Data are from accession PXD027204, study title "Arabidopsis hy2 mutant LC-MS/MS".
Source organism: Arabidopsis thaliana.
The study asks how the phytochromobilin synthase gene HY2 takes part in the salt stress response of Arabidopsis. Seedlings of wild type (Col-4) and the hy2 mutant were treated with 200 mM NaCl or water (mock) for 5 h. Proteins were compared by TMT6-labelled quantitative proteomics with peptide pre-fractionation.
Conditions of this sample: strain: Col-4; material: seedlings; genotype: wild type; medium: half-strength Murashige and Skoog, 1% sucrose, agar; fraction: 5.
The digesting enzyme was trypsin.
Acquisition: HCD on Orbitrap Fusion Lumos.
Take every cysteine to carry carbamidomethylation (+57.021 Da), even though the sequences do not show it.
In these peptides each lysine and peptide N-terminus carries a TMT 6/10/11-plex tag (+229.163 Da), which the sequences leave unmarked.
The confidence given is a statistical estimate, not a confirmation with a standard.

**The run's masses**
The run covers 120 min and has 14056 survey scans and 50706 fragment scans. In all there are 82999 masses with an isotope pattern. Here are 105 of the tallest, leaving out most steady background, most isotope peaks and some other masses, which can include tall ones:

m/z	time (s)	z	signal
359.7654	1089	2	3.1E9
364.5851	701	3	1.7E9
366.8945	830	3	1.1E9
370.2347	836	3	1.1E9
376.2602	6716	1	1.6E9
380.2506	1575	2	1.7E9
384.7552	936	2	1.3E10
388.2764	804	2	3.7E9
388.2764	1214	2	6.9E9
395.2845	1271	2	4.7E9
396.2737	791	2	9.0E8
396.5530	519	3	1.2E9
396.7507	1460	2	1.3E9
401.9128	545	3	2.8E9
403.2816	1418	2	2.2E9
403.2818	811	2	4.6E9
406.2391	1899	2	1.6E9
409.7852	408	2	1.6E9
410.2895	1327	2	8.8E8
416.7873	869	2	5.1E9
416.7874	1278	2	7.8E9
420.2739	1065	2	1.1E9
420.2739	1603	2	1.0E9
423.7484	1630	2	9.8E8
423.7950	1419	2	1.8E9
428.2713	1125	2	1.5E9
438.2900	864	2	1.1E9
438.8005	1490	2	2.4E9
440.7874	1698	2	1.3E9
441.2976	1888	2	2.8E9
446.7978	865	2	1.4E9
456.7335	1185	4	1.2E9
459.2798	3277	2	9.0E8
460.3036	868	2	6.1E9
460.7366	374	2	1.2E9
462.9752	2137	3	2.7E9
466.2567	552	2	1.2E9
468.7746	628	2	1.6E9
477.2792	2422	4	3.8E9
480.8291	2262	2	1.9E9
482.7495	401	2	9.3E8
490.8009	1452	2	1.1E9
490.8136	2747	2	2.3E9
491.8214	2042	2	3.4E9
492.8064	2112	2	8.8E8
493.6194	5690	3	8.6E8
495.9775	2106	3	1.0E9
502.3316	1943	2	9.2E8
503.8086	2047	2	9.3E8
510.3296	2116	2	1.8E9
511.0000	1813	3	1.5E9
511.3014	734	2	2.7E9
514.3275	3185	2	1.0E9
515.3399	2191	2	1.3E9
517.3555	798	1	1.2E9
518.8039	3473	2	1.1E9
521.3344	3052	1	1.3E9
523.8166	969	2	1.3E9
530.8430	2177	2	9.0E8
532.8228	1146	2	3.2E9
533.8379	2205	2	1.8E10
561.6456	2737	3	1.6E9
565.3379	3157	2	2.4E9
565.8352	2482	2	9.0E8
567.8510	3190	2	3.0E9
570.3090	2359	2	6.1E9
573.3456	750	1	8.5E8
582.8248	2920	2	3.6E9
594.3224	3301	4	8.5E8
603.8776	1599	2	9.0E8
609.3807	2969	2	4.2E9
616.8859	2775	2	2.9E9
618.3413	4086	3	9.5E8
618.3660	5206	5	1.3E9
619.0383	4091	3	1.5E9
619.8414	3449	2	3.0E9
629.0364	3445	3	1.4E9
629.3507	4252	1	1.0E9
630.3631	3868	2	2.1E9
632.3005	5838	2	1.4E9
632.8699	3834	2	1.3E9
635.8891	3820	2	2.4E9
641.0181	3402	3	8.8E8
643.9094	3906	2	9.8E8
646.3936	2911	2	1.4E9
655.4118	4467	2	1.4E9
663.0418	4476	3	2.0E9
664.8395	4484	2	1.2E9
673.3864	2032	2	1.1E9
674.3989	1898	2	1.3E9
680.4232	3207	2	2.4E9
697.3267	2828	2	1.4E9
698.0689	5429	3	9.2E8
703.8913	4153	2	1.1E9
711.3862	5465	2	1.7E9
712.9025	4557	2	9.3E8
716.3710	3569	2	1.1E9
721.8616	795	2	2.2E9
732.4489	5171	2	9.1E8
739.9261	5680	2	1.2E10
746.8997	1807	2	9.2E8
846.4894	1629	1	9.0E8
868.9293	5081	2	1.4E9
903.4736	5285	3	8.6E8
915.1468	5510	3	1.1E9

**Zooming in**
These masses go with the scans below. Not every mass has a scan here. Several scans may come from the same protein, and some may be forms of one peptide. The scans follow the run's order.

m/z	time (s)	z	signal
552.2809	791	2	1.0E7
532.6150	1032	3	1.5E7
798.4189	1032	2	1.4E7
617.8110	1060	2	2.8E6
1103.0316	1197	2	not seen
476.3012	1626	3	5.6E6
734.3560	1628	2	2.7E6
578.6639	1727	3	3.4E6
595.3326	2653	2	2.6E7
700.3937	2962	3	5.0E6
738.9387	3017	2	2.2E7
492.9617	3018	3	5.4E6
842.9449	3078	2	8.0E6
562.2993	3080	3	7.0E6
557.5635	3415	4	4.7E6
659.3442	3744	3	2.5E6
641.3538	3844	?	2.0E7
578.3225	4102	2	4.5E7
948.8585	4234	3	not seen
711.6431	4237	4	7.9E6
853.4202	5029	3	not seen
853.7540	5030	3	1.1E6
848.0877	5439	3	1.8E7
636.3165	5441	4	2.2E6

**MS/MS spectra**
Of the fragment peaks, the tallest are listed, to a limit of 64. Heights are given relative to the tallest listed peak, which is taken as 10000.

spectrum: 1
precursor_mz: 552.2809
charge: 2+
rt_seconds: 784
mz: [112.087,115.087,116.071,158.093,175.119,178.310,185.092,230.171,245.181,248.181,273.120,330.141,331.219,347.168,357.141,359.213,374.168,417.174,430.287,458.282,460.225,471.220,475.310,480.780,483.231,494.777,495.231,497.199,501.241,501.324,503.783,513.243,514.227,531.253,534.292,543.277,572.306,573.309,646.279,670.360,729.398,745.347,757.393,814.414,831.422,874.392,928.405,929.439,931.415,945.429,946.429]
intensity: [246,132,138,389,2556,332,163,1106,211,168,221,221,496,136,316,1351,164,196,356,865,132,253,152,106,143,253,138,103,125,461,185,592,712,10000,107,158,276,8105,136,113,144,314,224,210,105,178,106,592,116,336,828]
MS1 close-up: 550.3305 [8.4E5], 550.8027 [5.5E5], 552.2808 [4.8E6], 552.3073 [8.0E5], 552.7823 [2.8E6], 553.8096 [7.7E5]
First choice: EVDPSGDR
ID confidence: 0.99
Not ruled out: none
Peaks accounted for: 531.253 is y5; 573.309 is b3; 175.119 is y1; 359.213 is b1; 230.171 is tag ion; 458.282 is b2; 514.227 is y5-NH3; 929.439 is b7; 513.243 is y5-H2O; 331.219 is a1; 158.093 is y1-NH3; 430.287 is a2; 357.141 is int(DPSG); 745.347 is y7; 112.087 is imm. R-NH3; 757.393 is b5; 330.141 is y3-NH3; 273.120 is y2-NH3; 814.414 is b6; 417.174 is y4-NH3; 185.092 is int(PS); 543.277 is prec-H2O++; 729.398 is a5; 646.279 is y6; 347.168 is y3; 670.360 is b4

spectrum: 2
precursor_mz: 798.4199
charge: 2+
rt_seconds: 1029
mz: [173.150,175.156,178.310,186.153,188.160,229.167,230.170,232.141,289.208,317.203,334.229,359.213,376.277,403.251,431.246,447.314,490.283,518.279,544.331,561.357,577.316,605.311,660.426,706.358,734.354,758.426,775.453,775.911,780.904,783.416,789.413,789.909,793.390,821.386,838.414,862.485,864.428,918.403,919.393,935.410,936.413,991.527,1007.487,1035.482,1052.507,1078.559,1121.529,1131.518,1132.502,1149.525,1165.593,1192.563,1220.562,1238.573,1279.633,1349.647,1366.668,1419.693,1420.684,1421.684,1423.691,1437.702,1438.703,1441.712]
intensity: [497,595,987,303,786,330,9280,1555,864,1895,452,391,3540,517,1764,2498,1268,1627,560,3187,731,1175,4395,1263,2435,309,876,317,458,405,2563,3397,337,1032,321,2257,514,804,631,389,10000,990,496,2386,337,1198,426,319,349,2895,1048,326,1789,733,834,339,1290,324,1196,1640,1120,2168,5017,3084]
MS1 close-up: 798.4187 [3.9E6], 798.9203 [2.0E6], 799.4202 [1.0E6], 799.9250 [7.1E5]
First choice: SNSSESDVNAK
ID confidence: 0.99
Not ruled out: none
Peaks accounted for: 936.413 is b7; 230.170 is tag ion; 660.426 is y4; 376.277 is y1; 789.909 is prec-NH3++; 561.357 is y3; 1149.525 is b9; 789.413 is prec-H2O++; 447.314 is y2; 734.354 is b5; 1035.482 is b8; 862.485 is y6; 317.203 is b1; 1220.562 is b10; 431.246 is b2; 518.279 is b3; 490.283 is a3; 706.358 is a5; 1078.559 is y8; 605.311 is b4; 1165.593 is y9; 821.386 is b6; 991.527 is y7; 775.453 is y5; 289.208 is a1; 1279.633 is y10; 918.403 is b7-H2O; 577.316 is a4; 919.393 is b7-NH3; 544.331 is y3-NH3; 403.251 is a2; 1007.487 is a8; 1121.529 is a9; 1132.502 is b9-NH3; 793.390 is a6; 1192.563 is a10; 1131.518 is b9-H2O; 758.426 is y5-NH3

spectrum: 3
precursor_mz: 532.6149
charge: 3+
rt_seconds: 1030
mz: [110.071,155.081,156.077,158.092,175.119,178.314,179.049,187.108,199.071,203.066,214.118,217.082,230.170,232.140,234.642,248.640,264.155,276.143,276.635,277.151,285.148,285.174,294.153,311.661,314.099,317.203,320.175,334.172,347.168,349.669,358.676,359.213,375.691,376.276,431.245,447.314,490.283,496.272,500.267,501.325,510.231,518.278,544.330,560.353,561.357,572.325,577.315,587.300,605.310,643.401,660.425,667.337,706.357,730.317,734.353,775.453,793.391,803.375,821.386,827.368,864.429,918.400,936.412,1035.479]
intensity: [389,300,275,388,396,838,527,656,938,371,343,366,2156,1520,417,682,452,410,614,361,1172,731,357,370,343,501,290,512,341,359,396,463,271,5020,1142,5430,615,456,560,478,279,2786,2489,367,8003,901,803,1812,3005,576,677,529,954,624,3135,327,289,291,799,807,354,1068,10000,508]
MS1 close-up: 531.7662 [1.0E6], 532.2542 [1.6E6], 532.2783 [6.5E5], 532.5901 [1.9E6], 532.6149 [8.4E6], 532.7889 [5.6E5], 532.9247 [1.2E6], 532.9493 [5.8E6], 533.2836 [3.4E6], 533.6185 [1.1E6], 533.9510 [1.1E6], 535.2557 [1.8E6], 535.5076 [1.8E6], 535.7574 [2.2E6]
The same neutral mass as scan 2, in a different charge state and at about the same time. Recurring here: scan 2's b6, b7, b8, y1, y2, y3, y4 and y5.
First choice: SNSSESDVNAK
ID confidence: 0.99
Not ruled out: none
Peaks accounted for: 936.412 is b7; 561.357 is y3; 447.314 is y2; 376.276 is y1; 734.353 is b5; 605.310 is b4; 518.278 is b3; 544.330 is y3-NH3; 230.170 is tag ion; 587.300 is b4-H2O; 431.245 is b2; 918.400 is b7-H2O; 706.357 is a5; 199.071 is int(SE-H2O); 577.315 is a4; 821.386 is b6; 660.425 is y4; 490.283 is a3; 643.401 is y4-NH3; 500.267 is b3-H2O; 1035.479 is b8; 317.203 is b1; 496.272 is y7++; 203.066 is int(SD); 217.082 is int(SE); 214.118 is int(VN); 775.453 is y5; 803.375 is b6-H2O; 793.391 is a6

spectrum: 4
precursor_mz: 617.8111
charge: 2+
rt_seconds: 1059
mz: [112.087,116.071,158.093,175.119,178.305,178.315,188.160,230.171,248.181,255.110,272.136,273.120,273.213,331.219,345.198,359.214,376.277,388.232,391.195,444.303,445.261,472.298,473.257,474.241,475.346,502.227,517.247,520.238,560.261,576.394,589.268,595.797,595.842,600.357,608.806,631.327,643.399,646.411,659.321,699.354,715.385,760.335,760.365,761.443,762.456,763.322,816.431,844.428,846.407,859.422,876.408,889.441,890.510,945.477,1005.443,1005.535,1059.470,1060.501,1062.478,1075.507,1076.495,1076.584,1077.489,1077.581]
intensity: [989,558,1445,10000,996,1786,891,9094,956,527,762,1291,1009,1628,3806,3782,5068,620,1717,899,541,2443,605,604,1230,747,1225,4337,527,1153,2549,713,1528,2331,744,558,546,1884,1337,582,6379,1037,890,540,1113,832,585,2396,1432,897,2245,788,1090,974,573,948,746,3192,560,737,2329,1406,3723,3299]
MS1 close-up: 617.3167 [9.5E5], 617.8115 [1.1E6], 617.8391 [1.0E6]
First choice: EIQDETDR
ID confidence: 0.99
Not ruled out: none
Peaks accounted for: 175.119 is y1; 230.171 is tag ion; 715.385 is b4; 520.238 is y4; 359.214 is b1; 1060.501 is b7; 472.298 is b2; 844.428 is b5; 600.357 is b3; 876.408 is y7; 391.195 is y3; 331.219 is a1; 158.093 is y1-NH3; 273.120 is y2-NH3; 112.087 is imm. R-NH3; 945.477 is b6; 444.303 is a2; 763.322 is y6; 272.136 is y2-H2O; 502.227 is y4-H2O; 608.806 is prec-H2O++; 816.431 is a5

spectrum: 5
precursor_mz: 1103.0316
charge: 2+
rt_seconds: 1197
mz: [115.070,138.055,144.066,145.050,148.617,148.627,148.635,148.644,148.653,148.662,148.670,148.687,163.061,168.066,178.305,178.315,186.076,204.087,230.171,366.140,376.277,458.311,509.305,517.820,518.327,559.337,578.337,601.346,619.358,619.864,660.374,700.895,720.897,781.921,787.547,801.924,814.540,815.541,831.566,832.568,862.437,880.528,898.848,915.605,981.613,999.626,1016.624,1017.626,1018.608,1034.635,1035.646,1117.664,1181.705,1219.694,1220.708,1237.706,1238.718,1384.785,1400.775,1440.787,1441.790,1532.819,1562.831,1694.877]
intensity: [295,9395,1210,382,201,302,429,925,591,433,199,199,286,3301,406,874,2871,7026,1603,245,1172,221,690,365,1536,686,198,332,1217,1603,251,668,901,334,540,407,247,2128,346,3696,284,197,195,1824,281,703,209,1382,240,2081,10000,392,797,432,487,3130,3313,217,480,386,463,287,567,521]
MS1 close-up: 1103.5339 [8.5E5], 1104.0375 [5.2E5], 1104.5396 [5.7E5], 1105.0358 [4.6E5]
First choice: no reliable match

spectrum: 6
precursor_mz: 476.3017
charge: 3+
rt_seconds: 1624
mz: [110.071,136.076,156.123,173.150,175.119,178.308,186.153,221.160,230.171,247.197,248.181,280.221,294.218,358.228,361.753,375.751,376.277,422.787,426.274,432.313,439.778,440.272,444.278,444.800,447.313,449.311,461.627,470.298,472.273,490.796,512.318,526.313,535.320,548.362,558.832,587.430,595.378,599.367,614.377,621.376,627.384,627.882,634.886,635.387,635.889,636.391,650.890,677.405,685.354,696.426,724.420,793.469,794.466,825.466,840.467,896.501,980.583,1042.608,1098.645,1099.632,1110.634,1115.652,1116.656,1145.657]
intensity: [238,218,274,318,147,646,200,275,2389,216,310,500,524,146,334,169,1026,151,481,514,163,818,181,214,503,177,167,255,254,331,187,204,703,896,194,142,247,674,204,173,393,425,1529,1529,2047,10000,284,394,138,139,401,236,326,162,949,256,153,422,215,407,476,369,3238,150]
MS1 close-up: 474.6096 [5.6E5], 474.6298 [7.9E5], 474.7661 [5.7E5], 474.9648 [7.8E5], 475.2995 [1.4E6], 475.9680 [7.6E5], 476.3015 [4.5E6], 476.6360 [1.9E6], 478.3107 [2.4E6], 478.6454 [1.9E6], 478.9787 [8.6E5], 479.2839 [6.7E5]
First choice: no peptide assigned

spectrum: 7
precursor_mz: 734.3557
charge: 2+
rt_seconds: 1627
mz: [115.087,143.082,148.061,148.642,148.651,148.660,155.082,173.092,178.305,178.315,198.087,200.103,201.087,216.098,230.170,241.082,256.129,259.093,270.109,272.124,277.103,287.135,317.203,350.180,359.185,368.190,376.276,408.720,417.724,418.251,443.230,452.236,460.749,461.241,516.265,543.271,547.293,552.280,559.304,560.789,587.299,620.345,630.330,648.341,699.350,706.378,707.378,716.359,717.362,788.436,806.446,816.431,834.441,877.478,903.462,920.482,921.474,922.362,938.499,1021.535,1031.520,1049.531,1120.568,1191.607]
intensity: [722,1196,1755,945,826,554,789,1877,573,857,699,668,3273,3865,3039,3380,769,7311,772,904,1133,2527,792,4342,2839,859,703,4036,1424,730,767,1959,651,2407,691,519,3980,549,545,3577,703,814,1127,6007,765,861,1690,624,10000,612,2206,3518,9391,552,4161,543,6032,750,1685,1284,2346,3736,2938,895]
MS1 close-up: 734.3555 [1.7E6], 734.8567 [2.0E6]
First choice: STETSVSQAAEE
ID confidence: 0.99
Not ruled out: none
Peaks accounted for: 717.362 is b5-H2O; 834.441 is b6; 259.093 is y2-H2O; 921.474 is b7; 648.341 is b4; 903.462 is b7-H2O; 547.293 is b3; 216.098 is int(SQ); 1049.531 is b8; 816.431 is b6-H2O; 201.087 is int(AE); 230.170 is tag ion; 1120.568 is b9; 287.135 is int(SQA); 1031.520 is b8-H2O; 806.446 is a6; 173.092 is int(AE-CO); 148.061 is y1; 1021.535 is a8; 143.082 is int(AA); 277.103 is y2; 630.330 is b4-H2O; 272.124 is int(AAE); 1191.607 is b10; 620.345 is a4; 317.203 is b1; 418.251 is b2; 115.087 is int(AA-CO); 198.087 is int(SQ-H2O); 200.103 is int(QA)

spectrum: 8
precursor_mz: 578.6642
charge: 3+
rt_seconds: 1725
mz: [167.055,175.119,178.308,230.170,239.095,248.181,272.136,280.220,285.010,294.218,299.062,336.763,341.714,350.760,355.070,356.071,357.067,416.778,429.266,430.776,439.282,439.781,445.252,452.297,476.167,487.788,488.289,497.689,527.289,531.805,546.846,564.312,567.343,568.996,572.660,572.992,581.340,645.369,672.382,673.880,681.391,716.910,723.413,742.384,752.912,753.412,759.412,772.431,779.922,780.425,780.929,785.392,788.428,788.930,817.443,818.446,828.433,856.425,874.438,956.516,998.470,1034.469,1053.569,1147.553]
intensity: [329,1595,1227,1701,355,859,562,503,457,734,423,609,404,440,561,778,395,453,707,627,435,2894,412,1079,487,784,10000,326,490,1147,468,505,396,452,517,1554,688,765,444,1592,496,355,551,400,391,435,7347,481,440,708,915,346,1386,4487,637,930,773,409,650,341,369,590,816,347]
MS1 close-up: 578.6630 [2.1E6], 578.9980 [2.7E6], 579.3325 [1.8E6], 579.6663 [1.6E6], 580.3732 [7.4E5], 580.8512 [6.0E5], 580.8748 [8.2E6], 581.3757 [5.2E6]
First choice: KICN[Deamidated]SVQGVNR
ID confidence: 0.99
Not ruled out: none
Peaks accounted for: 488.289 is b4++; 759.412 is y7; 230.170 is tag ion; 175.119 is y1; 673.880 is b8++; 572.992 is prec-NH3+++; 531.805 is b5++; 645.369 is b7++; 294.218 is b1++; 581.340 is b6++; 874.438 is y8; 430.776 is b3++; 1034.469 is y9; 272.136 is y2-NH3; 723.413 is b9++; 572.660 is prec-H2O+++; 672.382 is y6; 350.760 is b2++; 445.252 is y4; 856.425 is y8-H2O; 742.384 is y7-NH3; 1147.553 is y10

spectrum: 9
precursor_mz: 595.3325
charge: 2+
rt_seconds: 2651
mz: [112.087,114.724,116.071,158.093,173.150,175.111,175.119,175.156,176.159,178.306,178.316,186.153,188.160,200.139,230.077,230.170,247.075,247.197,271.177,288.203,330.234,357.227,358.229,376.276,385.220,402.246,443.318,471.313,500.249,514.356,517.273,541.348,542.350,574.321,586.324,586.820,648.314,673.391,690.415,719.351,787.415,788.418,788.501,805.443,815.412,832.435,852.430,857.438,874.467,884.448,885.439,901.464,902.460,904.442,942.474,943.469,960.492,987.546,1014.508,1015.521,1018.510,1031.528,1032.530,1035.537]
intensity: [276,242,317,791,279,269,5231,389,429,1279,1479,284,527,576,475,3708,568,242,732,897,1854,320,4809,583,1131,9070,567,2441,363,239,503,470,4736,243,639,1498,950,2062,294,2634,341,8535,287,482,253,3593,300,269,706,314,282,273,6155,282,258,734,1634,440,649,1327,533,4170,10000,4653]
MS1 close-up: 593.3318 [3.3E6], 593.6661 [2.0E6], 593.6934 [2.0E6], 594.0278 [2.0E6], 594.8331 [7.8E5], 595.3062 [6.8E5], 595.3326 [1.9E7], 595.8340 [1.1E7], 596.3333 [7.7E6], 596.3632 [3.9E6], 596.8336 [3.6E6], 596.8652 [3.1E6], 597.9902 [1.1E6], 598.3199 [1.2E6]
First choice: QLAMDNIR
ID confidence: 0.99
Not ruled out: none
Peaks accounted for: 402.246 is y3; 788.418 is b5; 902.460 is b6; 175.119 is y1; 358.229 is b1; 542.350 is b3; 230.170 is tag ion; 832.435 is y7; 719.351 is y6; 471.313 is b2; 673.391 is b4; 330.234 is a1; 586.820 is prec-NH3++; 385.220 is y3-NH3; 648.314 is y5; 288.203 is y2; 158.093 is y1-NH3; 271.177 is y2-NH3; 874.467 is a6; 586.324 is prec-H2O++; 247.075 is int(MD); 443.318 is a2; 517.273 is y4; 230.077 is int(DN); 500.249 is y4-NH3; 884.448 is b6-H2O; 885.439 is b6-NH3; 112.087 is imm. R-NH3; 815.412 is y7-NH3; 514.356 is a3

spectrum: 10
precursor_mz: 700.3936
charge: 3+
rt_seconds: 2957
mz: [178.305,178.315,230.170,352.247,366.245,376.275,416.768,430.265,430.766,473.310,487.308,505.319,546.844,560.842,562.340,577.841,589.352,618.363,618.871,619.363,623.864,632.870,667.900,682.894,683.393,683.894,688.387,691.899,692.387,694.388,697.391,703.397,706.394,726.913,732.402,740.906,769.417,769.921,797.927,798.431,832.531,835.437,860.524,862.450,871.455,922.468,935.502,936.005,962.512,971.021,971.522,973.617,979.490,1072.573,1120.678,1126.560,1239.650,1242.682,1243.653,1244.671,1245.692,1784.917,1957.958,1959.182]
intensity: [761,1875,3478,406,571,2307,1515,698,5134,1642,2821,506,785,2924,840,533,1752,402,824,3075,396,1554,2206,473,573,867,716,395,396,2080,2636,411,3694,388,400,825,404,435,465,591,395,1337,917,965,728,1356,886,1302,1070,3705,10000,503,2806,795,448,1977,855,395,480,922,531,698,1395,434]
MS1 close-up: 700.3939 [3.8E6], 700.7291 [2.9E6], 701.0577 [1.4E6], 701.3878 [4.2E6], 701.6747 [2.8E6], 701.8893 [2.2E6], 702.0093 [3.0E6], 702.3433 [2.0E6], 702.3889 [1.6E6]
First choice: GKSEIFGSESGGEK
ID confidence: 0.98
Not ruled out: none
Peaks accounted for: 430.766 is b4++; 706.394 is y5; 230.170 is tag ion; 619.363 is y4; 560.842 is b6++; 487.308 is b5++; 979.490 is y8; 697.391 is b9++; 376.275 is y1; 694.388 is prec-H2O+++; 1126.560 is y9; 589.352 is b7++; 632.870 is b8++; 922.468 is y7; 835.437 is y6; 862.450 is b13++; 860.524 is b4; 1239.650 is y10; 562.340 is y3; 740.906 is b10++; 688.387 is y5-H2O; 798.431 is b12++ isotope; 366.245 is b3++; 505.319 is y2; 973.617 is b5; 797.927 is b12++; 1120.678 is b6; 769.921 is b11++ isotope; 769.417 is b11++; 623.864 is b8-H2O++; 832.531 is a4

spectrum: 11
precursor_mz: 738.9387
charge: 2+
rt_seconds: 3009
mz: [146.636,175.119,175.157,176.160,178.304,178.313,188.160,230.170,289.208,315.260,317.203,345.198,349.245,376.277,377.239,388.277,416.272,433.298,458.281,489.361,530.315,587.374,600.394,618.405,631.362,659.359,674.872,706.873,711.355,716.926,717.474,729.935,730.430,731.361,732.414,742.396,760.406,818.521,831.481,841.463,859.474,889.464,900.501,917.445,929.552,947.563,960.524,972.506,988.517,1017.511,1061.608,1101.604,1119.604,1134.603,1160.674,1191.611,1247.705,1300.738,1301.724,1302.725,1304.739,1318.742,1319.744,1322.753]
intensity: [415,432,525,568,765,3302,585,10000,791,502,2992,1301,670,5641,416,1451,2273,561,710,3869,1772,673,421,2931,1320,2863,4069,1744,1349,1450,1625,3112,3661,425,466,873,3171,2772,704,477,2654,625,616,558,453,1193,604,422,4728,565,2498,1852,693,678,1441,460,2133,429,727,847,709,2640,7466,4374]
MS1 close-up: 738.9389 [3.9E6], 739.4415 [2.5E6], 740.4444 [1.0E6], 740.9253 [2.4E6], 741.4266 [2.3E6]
First choice: SVNETVELK
ID confidence: 0.99
Not ruled out: none
Peaks accounted for: 230.170 is tag ion; 376.277 is y1; 988.517 is b7; 489.361 is y2; 730.430 is prec-NH3++; 760.406 is b5; 729.935 is prec-H2O++; 317.203 is b1; 618.405 is y3; 659.359 is b4; 818.521 is y5; 859.474 is b6; 1061.608 is y7; 416.272 is b2; 1101.604 is b8; 530.315 is b3; 717.474 is y4; 388.277 is a2; 1160.674 is y8; 631.362 is a4; 947.563 is y6; 742.396 is b5-H2O; 289.208 is a1; 831.481 is a6; 960.524 is a7; 841.463 is b6-H2O; 732.414 is a5; 929.552 is y6-H2O; 600.394 is y3-H2O

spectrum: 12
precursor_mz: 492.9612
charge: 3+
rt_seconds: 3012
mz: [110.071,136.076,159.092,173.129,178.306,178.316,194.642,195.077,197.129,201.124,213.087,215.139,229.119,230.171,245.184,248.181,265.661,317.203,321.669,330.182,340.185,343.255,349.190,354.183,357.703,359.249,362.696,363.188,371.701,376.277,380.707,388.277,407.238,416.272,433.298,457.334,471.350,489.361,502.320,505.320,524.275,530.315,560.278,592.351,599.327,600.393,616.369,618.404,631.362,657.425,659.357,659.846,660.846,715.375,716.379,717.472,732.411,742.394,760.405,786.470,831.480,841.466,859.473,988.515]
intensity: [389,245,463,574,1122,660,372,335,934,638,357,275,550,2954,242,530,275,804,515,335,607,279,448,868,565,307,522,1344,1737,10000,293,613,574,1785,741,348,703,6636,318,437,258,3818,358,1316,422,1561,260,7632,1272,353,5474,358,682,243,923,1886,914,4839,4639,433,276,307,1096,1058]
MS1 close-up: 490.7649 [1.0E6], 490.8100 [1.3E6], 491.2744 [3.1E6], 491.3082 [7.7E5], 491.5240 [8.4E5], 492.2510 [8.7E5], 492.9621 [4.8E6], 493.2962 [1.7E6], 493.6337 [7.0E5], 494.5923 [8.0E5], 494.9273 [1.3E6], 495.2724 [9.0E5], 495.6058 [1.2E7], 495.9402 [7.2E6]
The same neutral mass as scan 11, at another charge and at about the same time. The peaks in common include scan 11's b4, b5, b6, b7, y1, y2, y3 and y4.
First choice: SVNETVELK
ID confidence: 0.99
Not ruled out: none
Peaks accounted for: 376.277 is y1; 618.404 is y3; 489.361 is y2; 659.357 is b4; 742.394 is b5-H2O; 760.405 is b5; 530.315 is b3; 230.171 is tag ion; 717.472 is y4; 416.272 is b2; 600.393 is y3-H2O; 631.362 is a4; 859.473 is b6; 988.515 is b7; 732.411 is a5; 317.203 is b1; 471.350 is y2-H2O; 201.124 is int(TV); 388.277 is a2; 173.129 is int(TV-CO); 229.119 is int(VE); 502.320 is a3; 359.249 is y1-NH3; 841.466 is b6-H2O; 831.480 is a6; 245.184 is y2++

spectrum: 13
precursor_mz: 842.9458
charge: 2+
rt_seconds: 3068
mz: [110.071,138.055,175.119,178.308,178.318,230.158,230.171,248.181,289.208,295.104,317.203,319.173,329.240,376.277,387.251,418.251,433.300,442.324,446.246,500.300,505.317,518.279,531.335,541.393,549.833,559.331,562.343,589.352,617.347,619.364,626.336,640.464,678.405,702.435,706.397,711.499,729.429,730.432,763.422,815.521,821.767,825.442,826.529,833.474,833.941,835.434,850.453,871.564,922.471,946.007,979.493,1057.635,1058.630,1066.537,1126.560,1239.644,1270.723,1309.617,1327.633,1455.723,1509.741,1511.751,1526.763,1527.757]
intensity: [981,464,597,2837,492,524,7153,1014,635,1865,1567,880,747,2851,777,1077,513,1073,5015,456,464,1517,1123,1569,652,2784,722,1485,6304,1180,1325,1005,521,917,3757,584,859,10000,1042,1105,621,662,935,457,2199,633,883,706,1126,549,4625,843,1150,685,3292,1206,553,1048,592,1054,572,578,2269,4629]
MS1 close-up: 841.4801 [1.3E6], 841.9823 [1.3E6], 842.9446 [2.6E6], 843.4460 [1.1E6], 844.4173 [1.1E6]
Against scan 10, this peptide measures about 414.28 Da lighter. Recurring here: that scan's y1, y2, y3, y4, y6, y7, y9 and y10. Moved by the same mass: scan 10's b4 to 446.246 (b2 here), b5 to 559.331 (b3 here), b6 to 706.397 (b4 here).
First choice: SEIFGSESGGEK
ID confidence: 0.99
Not ruled out: none
Peaks accounted for: 230.171 is tag ion; 446.246 is b2; 979.493 is b7; 706.397 is b4; 1126.560 is y9; 376.277 is y1; 559.331 is b3; 833.941 is prec-H2O++; 317.203 is b1; 1239.644 is y10; 619.364 is y4; 922.471 is y7; 531.335 is a3; 418.251 is a2; 1309.617 is b11; 763.422 is b5; 850.453 is b6; 562.343 is y3; 1066.537 is b8; 289.208 is a1; 835.434 is y6; 678.405 is a4; 505.317 is y2

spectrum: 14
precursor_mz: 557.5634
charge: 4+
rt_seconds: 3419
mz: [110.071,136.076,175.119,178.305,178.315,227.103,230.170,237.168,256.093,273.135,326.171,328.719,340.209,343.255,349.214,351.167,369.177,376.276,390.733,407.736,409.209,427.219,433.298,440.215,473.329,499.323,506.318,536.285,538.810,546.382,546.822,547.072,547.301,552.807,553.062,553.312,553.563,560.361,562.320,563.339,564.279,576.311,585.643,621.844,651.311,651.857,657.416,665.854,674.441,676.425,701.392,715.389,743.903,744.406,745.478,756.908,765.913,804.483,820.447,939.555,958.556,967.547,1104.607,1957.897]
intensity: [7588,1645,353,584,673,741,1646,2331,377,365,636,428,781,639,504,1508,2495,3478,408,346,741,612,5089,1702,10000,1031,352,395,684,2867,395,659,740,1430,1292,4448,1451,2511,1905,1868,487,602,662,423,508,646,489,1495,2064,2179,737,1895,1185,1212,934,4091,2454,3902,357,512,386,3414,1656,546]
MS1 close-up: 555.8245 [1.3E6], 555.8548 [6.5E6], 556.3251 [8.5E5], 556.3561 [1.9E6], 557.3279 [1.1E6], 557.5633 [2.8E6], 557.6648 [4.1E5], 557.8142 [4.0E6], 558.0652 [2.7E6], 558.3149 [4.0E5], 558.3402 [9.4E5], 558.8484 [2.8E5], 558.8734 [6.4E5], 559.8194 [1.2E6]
First choice: IYGLQYHPEVTHSPK
ID confidence: 0.99
Not ruled out: none
Peaks accounted for: 473.329 is y2; 110.071 is imm. H; 553.312 is prec-NH3++++; 756.908 is b11-H2O++; 804.483 is b5; 376.276 is y1; 967.547 is b6; 560.361 is y3; 765.913 is b11++; 237.168 is y2++; 676.425 is b4; 562.320 is y8++; 715.389 is b10++; 563.339 is b3; 1104.607 is b7; 230.170 is tag ion; 136.076 is imm. Y; 665.854 is b9++; 553.563 is prec-NH3++++ isotope; 552.807 is b7++; 553.062 is prec-H2O++++; 340.209 is y4-H2O++; 227.103 is int(PE); 585.643 is b13+++; 343.255 is b1; 326.171 is int(PEV); 427.219 is int(PEVT); 939.555 is a6; 651.311 is int(PEVTHS); 349.214 is y4++; 564.279 is int(PEVTH); 621.844 is y9-H2O++; 390.733 is y5-H2O++; 506.318 is b2

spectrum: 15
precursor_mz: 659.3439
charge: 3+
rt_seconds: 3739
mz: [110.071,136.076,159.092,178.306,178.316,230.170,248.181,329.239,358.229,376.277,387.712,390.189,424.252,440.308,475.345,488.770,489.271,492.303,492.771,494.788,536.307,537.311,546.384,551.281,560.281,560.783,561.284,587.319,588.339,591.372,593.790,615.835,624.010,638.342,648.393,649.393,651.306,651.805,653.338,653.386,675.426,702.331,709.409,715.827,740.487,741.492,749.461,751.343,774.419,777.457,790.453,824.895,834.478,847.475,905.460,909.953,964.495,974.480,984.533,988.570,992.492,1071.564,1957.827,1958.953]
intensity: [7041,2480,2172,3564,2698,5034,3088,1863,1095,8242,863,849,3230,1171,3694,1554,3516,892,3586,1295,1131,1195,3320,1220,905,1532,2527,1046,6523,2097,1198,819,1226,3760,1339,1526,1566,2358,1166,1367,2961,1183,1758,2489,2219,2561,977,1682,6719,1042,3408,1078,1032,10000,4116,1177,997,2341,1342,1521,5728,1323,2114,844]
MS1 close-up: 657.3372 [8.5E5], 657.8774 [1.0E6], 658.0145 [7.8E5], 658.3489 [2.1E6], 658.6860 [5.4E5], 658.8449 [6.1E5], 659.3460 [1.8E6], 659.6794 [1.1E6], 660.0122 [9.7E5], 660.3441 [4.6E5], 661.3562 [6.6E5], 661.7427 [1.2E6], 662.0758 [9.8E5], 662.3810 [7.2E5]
First choice: QMVWMSHGDEAVK
ID confidence: 0.99
Not ruled out: none
Peaks accounted for: 847.475 is y6; 376.277 is y1; 110.071 is imm. H; 774.419 is b4; 588.339 is b3; 992.492 is b6; 230.170 is tag ion; 905.460 is b5; 475.345 is y2; 492.771 is y7++; 489.271 is b2; 790.453 is y5; 546.384 is y3; 675.426 is y4; 715.827 is b10++; 651.805 is b9++ isotope; 974.480 is b6-H2O; 159.092 is imm. W; 751.343 is b11++; 651.306 is b9++; 984.533 is y7; 1071.564 is y8; 593.790 is b8++; 653.338 is prec-H2O+++; 358.229 is b1; 964.495 is a6

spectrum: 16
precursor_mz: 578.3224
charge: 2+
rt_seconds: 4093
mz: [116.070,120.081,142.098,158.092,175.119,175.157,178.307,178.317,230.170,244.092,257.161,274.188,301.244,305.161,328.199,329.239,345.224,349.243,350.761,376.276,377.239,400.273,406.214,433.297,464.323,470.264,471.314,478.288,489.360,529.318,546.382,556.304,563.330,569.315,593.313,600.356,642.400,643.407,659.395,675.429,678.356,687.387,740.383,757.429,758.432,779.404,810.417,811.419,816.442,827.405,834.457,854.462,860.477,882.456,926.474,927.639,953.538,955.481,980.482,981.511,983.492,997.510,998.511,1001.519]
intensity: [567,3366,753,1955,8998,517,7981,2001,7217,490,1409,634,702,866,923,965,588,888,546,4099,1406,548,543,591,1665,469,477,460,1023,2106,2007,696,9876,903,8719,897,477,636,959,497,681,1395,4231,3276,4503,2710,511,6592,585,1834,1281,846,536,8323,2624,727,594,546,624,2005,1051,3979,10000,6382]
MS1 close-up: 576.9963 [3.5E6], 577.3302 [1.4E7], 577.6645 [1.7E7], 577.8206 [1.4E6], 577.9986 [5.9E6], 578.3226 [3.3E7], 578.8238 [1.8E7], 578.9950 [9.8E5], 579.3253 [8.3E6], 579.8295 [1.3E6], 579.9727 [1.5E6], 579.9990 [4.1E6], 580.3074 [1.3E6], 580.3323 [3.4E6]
First choice: FTDFAAVR
ID confidence: 0.99
Not ruled out: none
Peaks accounted for: 563.330 is y5; 175.119 is y1; 593.313 is b3; 882.456 is b6; 230.170 is tag ion; 811.419 is b5; 740.383 is b4; 120.081 is imm. F; 779.404 is y7; 158.092 is y1-NH3; 257.161 is y2-NH3; 377.239 is b1; 328.199 is y3-NH3; 569.315 is prec-H2O++; 349.243 is a1; 854.462 is a6; 678.356 is y6; 274.188 is y2; 345.224 is y3; 478.288 is b2
Probable co-eluting peptide: GLEIDPSNEGLK, 3+, precursor 577.33. Ions: 376.276 is y1; 400.273 is b2; 489.360 is y2; 529.318 is b3; 546.382 is y3; 642.400 is b4; 675.429 is y4; 757.429 is b5

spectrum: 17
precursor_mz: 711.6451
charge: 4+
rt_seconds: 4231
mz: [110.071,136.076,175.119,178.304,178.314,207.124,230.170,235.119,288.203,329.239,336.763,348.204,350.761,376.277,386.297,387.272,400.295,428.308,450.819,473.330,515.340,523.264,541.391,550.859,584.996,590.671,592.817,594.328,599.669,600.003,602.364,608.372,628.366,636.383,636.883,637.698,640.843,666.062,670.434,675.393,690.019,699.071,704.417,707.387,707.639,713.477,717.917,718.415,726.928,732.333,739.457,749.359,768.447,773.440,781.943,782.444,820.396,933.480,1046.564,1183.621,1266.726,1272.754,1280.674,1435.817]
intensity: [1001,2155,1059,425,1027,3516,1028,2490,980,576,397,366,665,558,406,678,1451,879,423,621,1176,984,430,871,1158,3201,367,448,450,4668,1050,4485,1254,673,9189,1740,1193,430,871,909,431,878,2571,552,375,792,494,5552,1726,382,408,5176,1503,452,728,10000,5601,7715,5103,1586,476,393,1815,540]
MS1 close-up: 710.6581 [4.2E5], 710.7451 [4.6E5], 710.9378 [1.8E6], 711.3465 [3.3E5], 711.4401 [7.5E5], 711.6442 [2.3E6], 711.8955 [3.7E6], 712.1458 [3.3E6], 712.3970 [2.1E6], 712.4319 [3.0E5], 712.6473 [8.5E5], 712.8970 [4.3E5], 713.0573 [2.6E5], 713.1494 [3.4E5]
First choice: KLVTEADGYQPHLIAPEQGYR
ID confidence: 0.99
Not ruled out: none
Peaks accounted for: 782.444 is b10++; 636.883 is b8++; 933.480 is y8; 820.396 is y7; 718.415 is b9++; 749.359 is y6; 1046.564 is y9; 600.003 is b12+++; 608.372 is b7++; 207.124 is int(PH-CO); 235.119 is int(PH); 136.076 is imm. Y; 1280.674 is y11; 637.698 is b13+++; 1183.621 is y10; 400.295 is b3++; 628.366 is b8-NH3++; 640.843 is y11++; 515.340 is b5++; 175.119 is y1; 230.170 is tag ion; 110.071 is imm. H; 523.264 is y4; 675.393 is b14+++; 699.071 is b15+++; 550.859 is b6++; 350.761 is b2++; 707.387 is prec-NH3++++; 1435.817 is b9; 773.440 is b10-H2O++; 450.819 is b4++; 1272.754 is b8; 732.333 is y6-NH3; 707.639 is prec-NH3++++ isotope; 348.204 is int(PHL)

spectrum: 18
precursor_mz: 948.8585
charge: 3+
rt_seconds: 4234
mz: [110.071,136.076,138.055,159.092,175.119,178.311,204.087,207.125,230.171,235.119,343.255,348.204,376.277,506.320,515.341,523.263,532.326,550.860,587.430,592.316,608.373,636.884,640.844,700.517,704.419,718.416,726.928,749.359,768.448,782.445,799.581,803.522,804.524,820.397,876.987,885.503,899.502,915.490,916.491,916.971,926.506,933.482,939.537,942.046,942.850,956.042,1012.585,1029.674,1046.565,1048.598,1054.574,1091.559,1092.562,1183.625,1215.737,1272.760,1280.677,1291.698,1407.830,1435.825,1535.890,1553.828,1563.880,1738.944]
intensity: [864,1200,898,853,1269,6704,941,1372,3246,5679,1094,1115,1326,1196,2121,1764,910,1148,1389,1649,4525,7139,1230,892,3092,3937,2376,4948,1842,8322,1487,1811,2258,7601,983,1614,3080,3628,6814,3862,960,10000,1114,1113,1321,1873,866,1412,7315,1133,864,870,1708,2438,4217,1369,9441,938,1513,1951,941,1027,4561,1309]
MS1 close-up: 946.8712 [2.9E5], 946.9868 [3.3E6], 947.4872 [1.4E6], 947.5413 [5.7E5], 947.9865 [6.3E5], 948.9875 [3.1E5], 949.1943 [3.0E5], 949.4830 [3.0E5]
First choice: KLVTEADGYQPHLIAPEQGYR isolated at M+1
ID confidence: 0.99
Not ruled out: none
Peaks accounted for: 933.482 is y8; 1280.677 is y11; 782.445 is b10++; 820.397 is y7; 1046.565 is y9; 636.884 is b8++; 235.119 is int(PH); 749.359 is y6; 1563.880 is b10; 608.373 is b7++; 1215.737 is b7; 718.416 is b9++; 230.171 is tag ion; 899.502 is b12++; 1183.625 is y10; 515.341 is b5++; 1435.825 is b9; 956.042 is b13++; 523.263 is y4; 592.316 is y10++; 1407.830 is a9; 799.581 is b3; 1029.674 is b5; 587.430 is b1; 207.125 is int(PH-CO); 1272.760 is b8; 942.850 is prec-NH3+++; 175.119 is y1; 640.844 is y11++; 136.076 is imm. Y; 550.860 is b6++; 348.204 is int(PHL); 1535.890 is a10; 532.326 is int(PHLIA); 700.517 is b2; 1012.585 is b14++; 110.071 is imm. H

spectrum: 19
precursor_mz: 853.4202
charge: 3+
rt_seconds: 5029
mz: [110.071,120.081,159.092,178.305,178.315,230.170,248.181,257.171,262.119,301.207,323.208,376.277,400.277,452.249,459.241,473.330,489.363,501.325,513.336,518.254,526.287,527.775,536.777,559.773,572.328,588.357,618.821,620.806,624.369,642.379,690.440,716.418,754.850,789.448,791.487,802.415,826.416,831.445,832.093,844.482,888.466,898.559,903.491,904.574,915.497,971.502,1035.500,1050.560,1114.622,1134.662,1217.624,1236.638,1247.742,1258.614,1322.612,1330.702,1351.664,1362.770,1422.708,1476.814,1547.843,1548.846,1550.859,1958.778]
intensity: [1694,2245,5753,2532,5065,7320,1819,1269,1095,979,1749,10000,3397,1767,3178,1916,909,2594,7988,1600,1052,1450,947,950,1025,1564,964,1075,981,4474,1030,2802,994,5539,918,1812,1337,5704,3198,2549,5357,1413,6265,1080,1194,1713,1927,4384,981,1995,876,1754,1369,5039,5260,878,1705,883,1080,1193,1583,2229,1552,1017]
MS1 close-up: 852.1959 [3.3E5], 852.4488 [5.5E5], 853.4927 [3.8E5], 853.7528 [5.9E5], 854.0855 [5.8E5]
First choice: AVTSQDGM[Oxidation]TADWFNFEHK
ID confidence: 0.99
Not ruled out: none
Peaks accounted for: 376.277 is y1; 513.336 is y2; 230.170 is tag ion; 903.491 is y5; 159.092 is imm. W; 831.445 is b6; 789.448 is y4; 888.466 is b7; 1322.612 is b11; 1258.614 is b11-CH4SO; 642.379 is y3; 1050.560 is y6; 400.277 is b2; 716.418 is b5; 501.325 is b3; 120.081 is imm. F; 1035.500 is b8; 473.330 is a3; 452.249 is y5++; 1236.638 is y7; 971.502 is b8-CH4SO; 1351.664 is y8; 110.071 is imm. H; 588.357 is b4; 257.171 is y2++; 262.119 is int(FN); 1422.708 is y9; 624.369 is y3-H2O; 301.207 is b1; 618.821 is y7++

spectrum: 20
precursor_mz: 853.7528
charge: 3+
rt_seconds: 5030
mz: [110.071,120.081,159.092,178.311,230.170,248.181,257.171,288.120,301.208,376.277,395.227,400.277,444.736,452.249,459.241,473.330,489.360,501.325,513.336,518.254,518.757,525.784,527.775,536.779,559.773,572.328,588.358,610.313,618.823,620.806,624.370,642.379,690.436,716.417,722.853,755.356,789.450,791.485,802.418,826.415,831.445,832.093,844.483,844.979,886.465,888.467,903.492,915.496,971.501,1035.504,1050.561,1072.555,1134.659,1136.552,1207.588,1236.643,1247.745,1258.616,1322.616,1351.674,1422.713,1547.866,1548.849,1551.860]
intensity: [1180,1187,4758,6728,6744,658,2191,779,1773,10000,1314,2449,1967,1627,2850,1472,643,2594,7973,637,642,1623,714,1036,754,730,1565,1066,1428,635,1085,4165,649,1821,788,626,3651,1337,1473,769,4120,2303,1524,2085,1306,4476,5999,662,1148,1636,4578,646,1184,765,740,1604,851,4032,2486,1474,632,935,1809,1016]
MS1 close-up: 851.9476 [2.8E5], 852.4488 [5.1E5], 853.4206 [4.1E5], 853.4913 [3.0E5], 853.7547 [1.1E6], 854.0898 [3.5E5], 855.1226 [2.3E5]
First choice: AVTSQDGM[Oxidation]TADWFNFEHK isolated at M+1
ID confidence: 0.99
Not ruled out: none
Peaks accounted for: 376.277 is y1; 513.336 is y2; 230.170 is tag ion; 903.492 is y5; 159.092 is imm. W; 1050.561 is y6; 888.467 is b7; 642.379 is y3; 831.445 is b6; 1258.616 is b11-CH4SO; 789.450 is y4; 501.325 is b3; 1322.616 is b11; 400.277 is b2; 832.093 is prec-CH4SO+++; 257.171 is y2++; 716.417 is b5; 301.208 is b1; 1035.504 is b8; 452.249 is y5++; 525.784 is y6++; 1236.643 is y7; 588.358 is b4; 1351.674 is y8; 473.330 is a3; 618.823 is y7++; 395.227 is y4++; 886.465 is y5-NH3; 120.081 is imm. F; 110.071 is imm. H; 971.501 is b8-CH4SO; 624.370 is y3-H2O; 610.313 is y7-NH3++; 288.120 is int(TAD); 1136.552 is b9; 1207.588 is b10; 1072.555 is b9-CH4SO; 1422.713 is y9

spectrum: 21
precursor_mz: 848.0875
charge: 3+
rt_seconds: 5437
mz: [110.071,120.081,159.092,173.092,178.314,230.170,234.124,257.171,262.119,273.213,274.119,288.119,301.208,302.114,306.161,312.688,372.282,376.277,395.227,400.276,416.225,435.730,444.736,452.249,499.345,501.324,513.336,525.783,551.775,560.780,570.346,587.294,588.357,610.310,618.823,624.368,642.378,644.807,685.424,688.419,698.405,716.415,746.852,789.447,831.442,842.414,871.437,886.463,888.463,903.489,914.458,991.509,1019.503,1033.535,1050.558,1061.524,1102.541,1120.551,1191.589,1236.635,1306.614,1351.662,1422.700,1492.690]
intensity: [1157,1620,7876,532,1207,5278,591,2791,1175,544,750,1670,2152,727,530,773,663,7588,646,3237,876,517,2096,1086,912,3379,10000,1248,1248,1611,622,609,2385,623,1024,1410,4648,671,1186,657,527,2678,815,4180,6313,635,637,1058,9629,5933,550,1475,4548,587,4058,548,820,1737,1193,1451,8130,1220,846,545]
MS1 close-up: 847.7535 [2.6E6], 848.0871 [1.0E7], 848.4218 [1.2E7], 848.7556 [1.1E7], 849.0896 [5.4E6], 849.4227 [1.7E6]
Against scan 19, this peptide measures about 16.00 Da lighter. Shared peaks include scan 19's y4, y5, y5++, y6, y7, y7++, y8 and y9. Shifted by that mass: scan 19's b8 to 1019.503, b11 to 1306.614.
First choice: AVTSQDGMTADWFNFEHK
ID confidence: 0.99
Not ruled out: none
Peaks accounted for: 513.336 is y2; 888.463 is b7; 1306.614 is b11; 159.092 is imm. W; 376.277 is y1; 831.442 is b6; 903.489 is y5; 230.170 is tag ion; 642.378 is y3; 1019.503 is b8; 789.447 is y4; 1050.558 is y6; 501.324 is b3; 400.276 is b2; 257.171 is y2++; 716.415 is b5; 588.357 is b4; 301.208 is b1; 1120.551 is b9; 288.119 is int(TAD); 120.081 is imm. F; 991.509 is a8; 1236.635 is y7; 624.368 is y3-H2O; 525.783 is y6++; 1351.662 is y8; 1191.589 is b10; 262.119 is int(FN); 110.071 is imm. H; 452.249 is y5++; 886.463 is y5-NH3; 618.823 is y7++; 1422.700 is y9; 1102.541 is b9-H2O; 312.688 is y3-H2O++; 274.119 is int(DW-CO); 302.114 is int(DW); 372.282 is a2; 688.419 is a5; 395.227 is y4++; 871.437 is b7-NH3; 842.414 is prec-NH3+++; 610.310 is y7-NH3++; 570.346 is b4-H2O; 234.124 is int(FN-CO); 1033.535 is y6-NH3; 1492.690 is b12; 273.213 is a1; 173.092 is int(TA); 698.405 is b5-H2O

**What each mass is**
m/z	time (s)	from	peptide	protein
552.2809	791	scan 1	EVDPSGDR	DRP1A
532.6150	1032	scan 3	SNSSESDVNAK	MIC10
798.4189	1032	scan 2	SNSSESDVNAK	MIC10
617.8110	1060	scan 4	EIQDETDR	DRP1A (or a close relative)
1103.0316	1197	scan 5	unlabelled	-
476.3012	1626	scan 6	unlabelled	-
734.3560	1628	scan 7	STETSVSQAAEE	MIC10
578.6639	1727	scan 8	KICN[Deamidated]SVQGVNR	GMP synthase [glutamine-hydrolyzing] (Q9CAD1)
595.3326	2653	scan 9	QLAMDNIR	DRP1A
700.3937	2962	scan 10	GKSEIFGSESGGEK	GMP synthase [glutamine-hydrolyzing] (Q9CAD1)
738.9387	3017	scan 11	SVNETVELK	DRP1A
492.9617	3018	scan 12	SVNETVELK	DRP1A
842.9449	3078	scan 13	SEIFGSESGGEK	GMP synthase [glutamine-hydrolyzing] (Q9CAD1)
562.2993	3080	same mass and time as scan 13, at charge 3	SEIFGSESGGEK	GMP synthase [glutamine-hydrolyzing] (Q9CAD1)
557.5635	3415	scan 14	IYGLQYHPEVTHSPK	GMP synthase [glutamine-hydrolyzing] (Q9CAD1)
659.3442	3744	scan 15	QMVWMSHGDEAVK	GMP synthase [glutamine-hydrolyzing] (Q9CAD1)
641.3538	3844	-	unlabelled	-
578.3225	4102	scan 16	FTDFAAVR	DRP1A (or a close relative)
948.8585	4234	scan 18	KLVTEADGYQPHLIAPEQGYR isolated at M+1	DRP1A
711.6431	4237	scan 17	KLVTEADGYQPHLIAPEQGYR	DRP1A
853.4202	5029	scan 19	AVTSQDGM[Oxidation]TADWFNFEHK	GMP synthase [glutamine-hydrolyzing] (Q9CAD1)
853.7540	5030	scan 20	AVTSQDGM[Oxidation]TADWFNFEHK isolated at M+1	GMP synthase [glutamine-hydrolyzing] (Q9CAD1)
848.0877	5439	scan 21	AVTSQDGMTADWFNFEHK	GMP synthase [glutamine-hydrolyzing] (Q9CAD1)
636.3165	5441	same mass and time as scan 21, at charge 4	AVTSQDGMTADWFNFEHK	GMP synthase [glutamine-hydrolyzing] (Q9CAD1)

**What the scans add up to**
- Scans 1, 4, 9, 11, 12, 16, 17 and 18: 6 peptides of Phragmoplastin DRP1A (DRP1A, P42697). These scans cover residues 97-104, 106-113, 198-205, 380-408 and 440-448 of its 610 residues. 2 of the peptides could also come from a close relative.
- Scans 2, 3 and 7: 2 peptides of MICOS complex subunit MIC10 (MIC10, Q8LAJ9). These scans cover residues 6-16 and 88-99 of its 99 residues.
- Scans 8, 10, 13, 14, 15, 19, 20 and 21: 6 peptides of GMP synthase [glutamine-hydrolyzing] (At1g63660, Q9CAD1). These scans cover residues 122-148, 174-188, 483-500 and 508-518 of its 534 residues.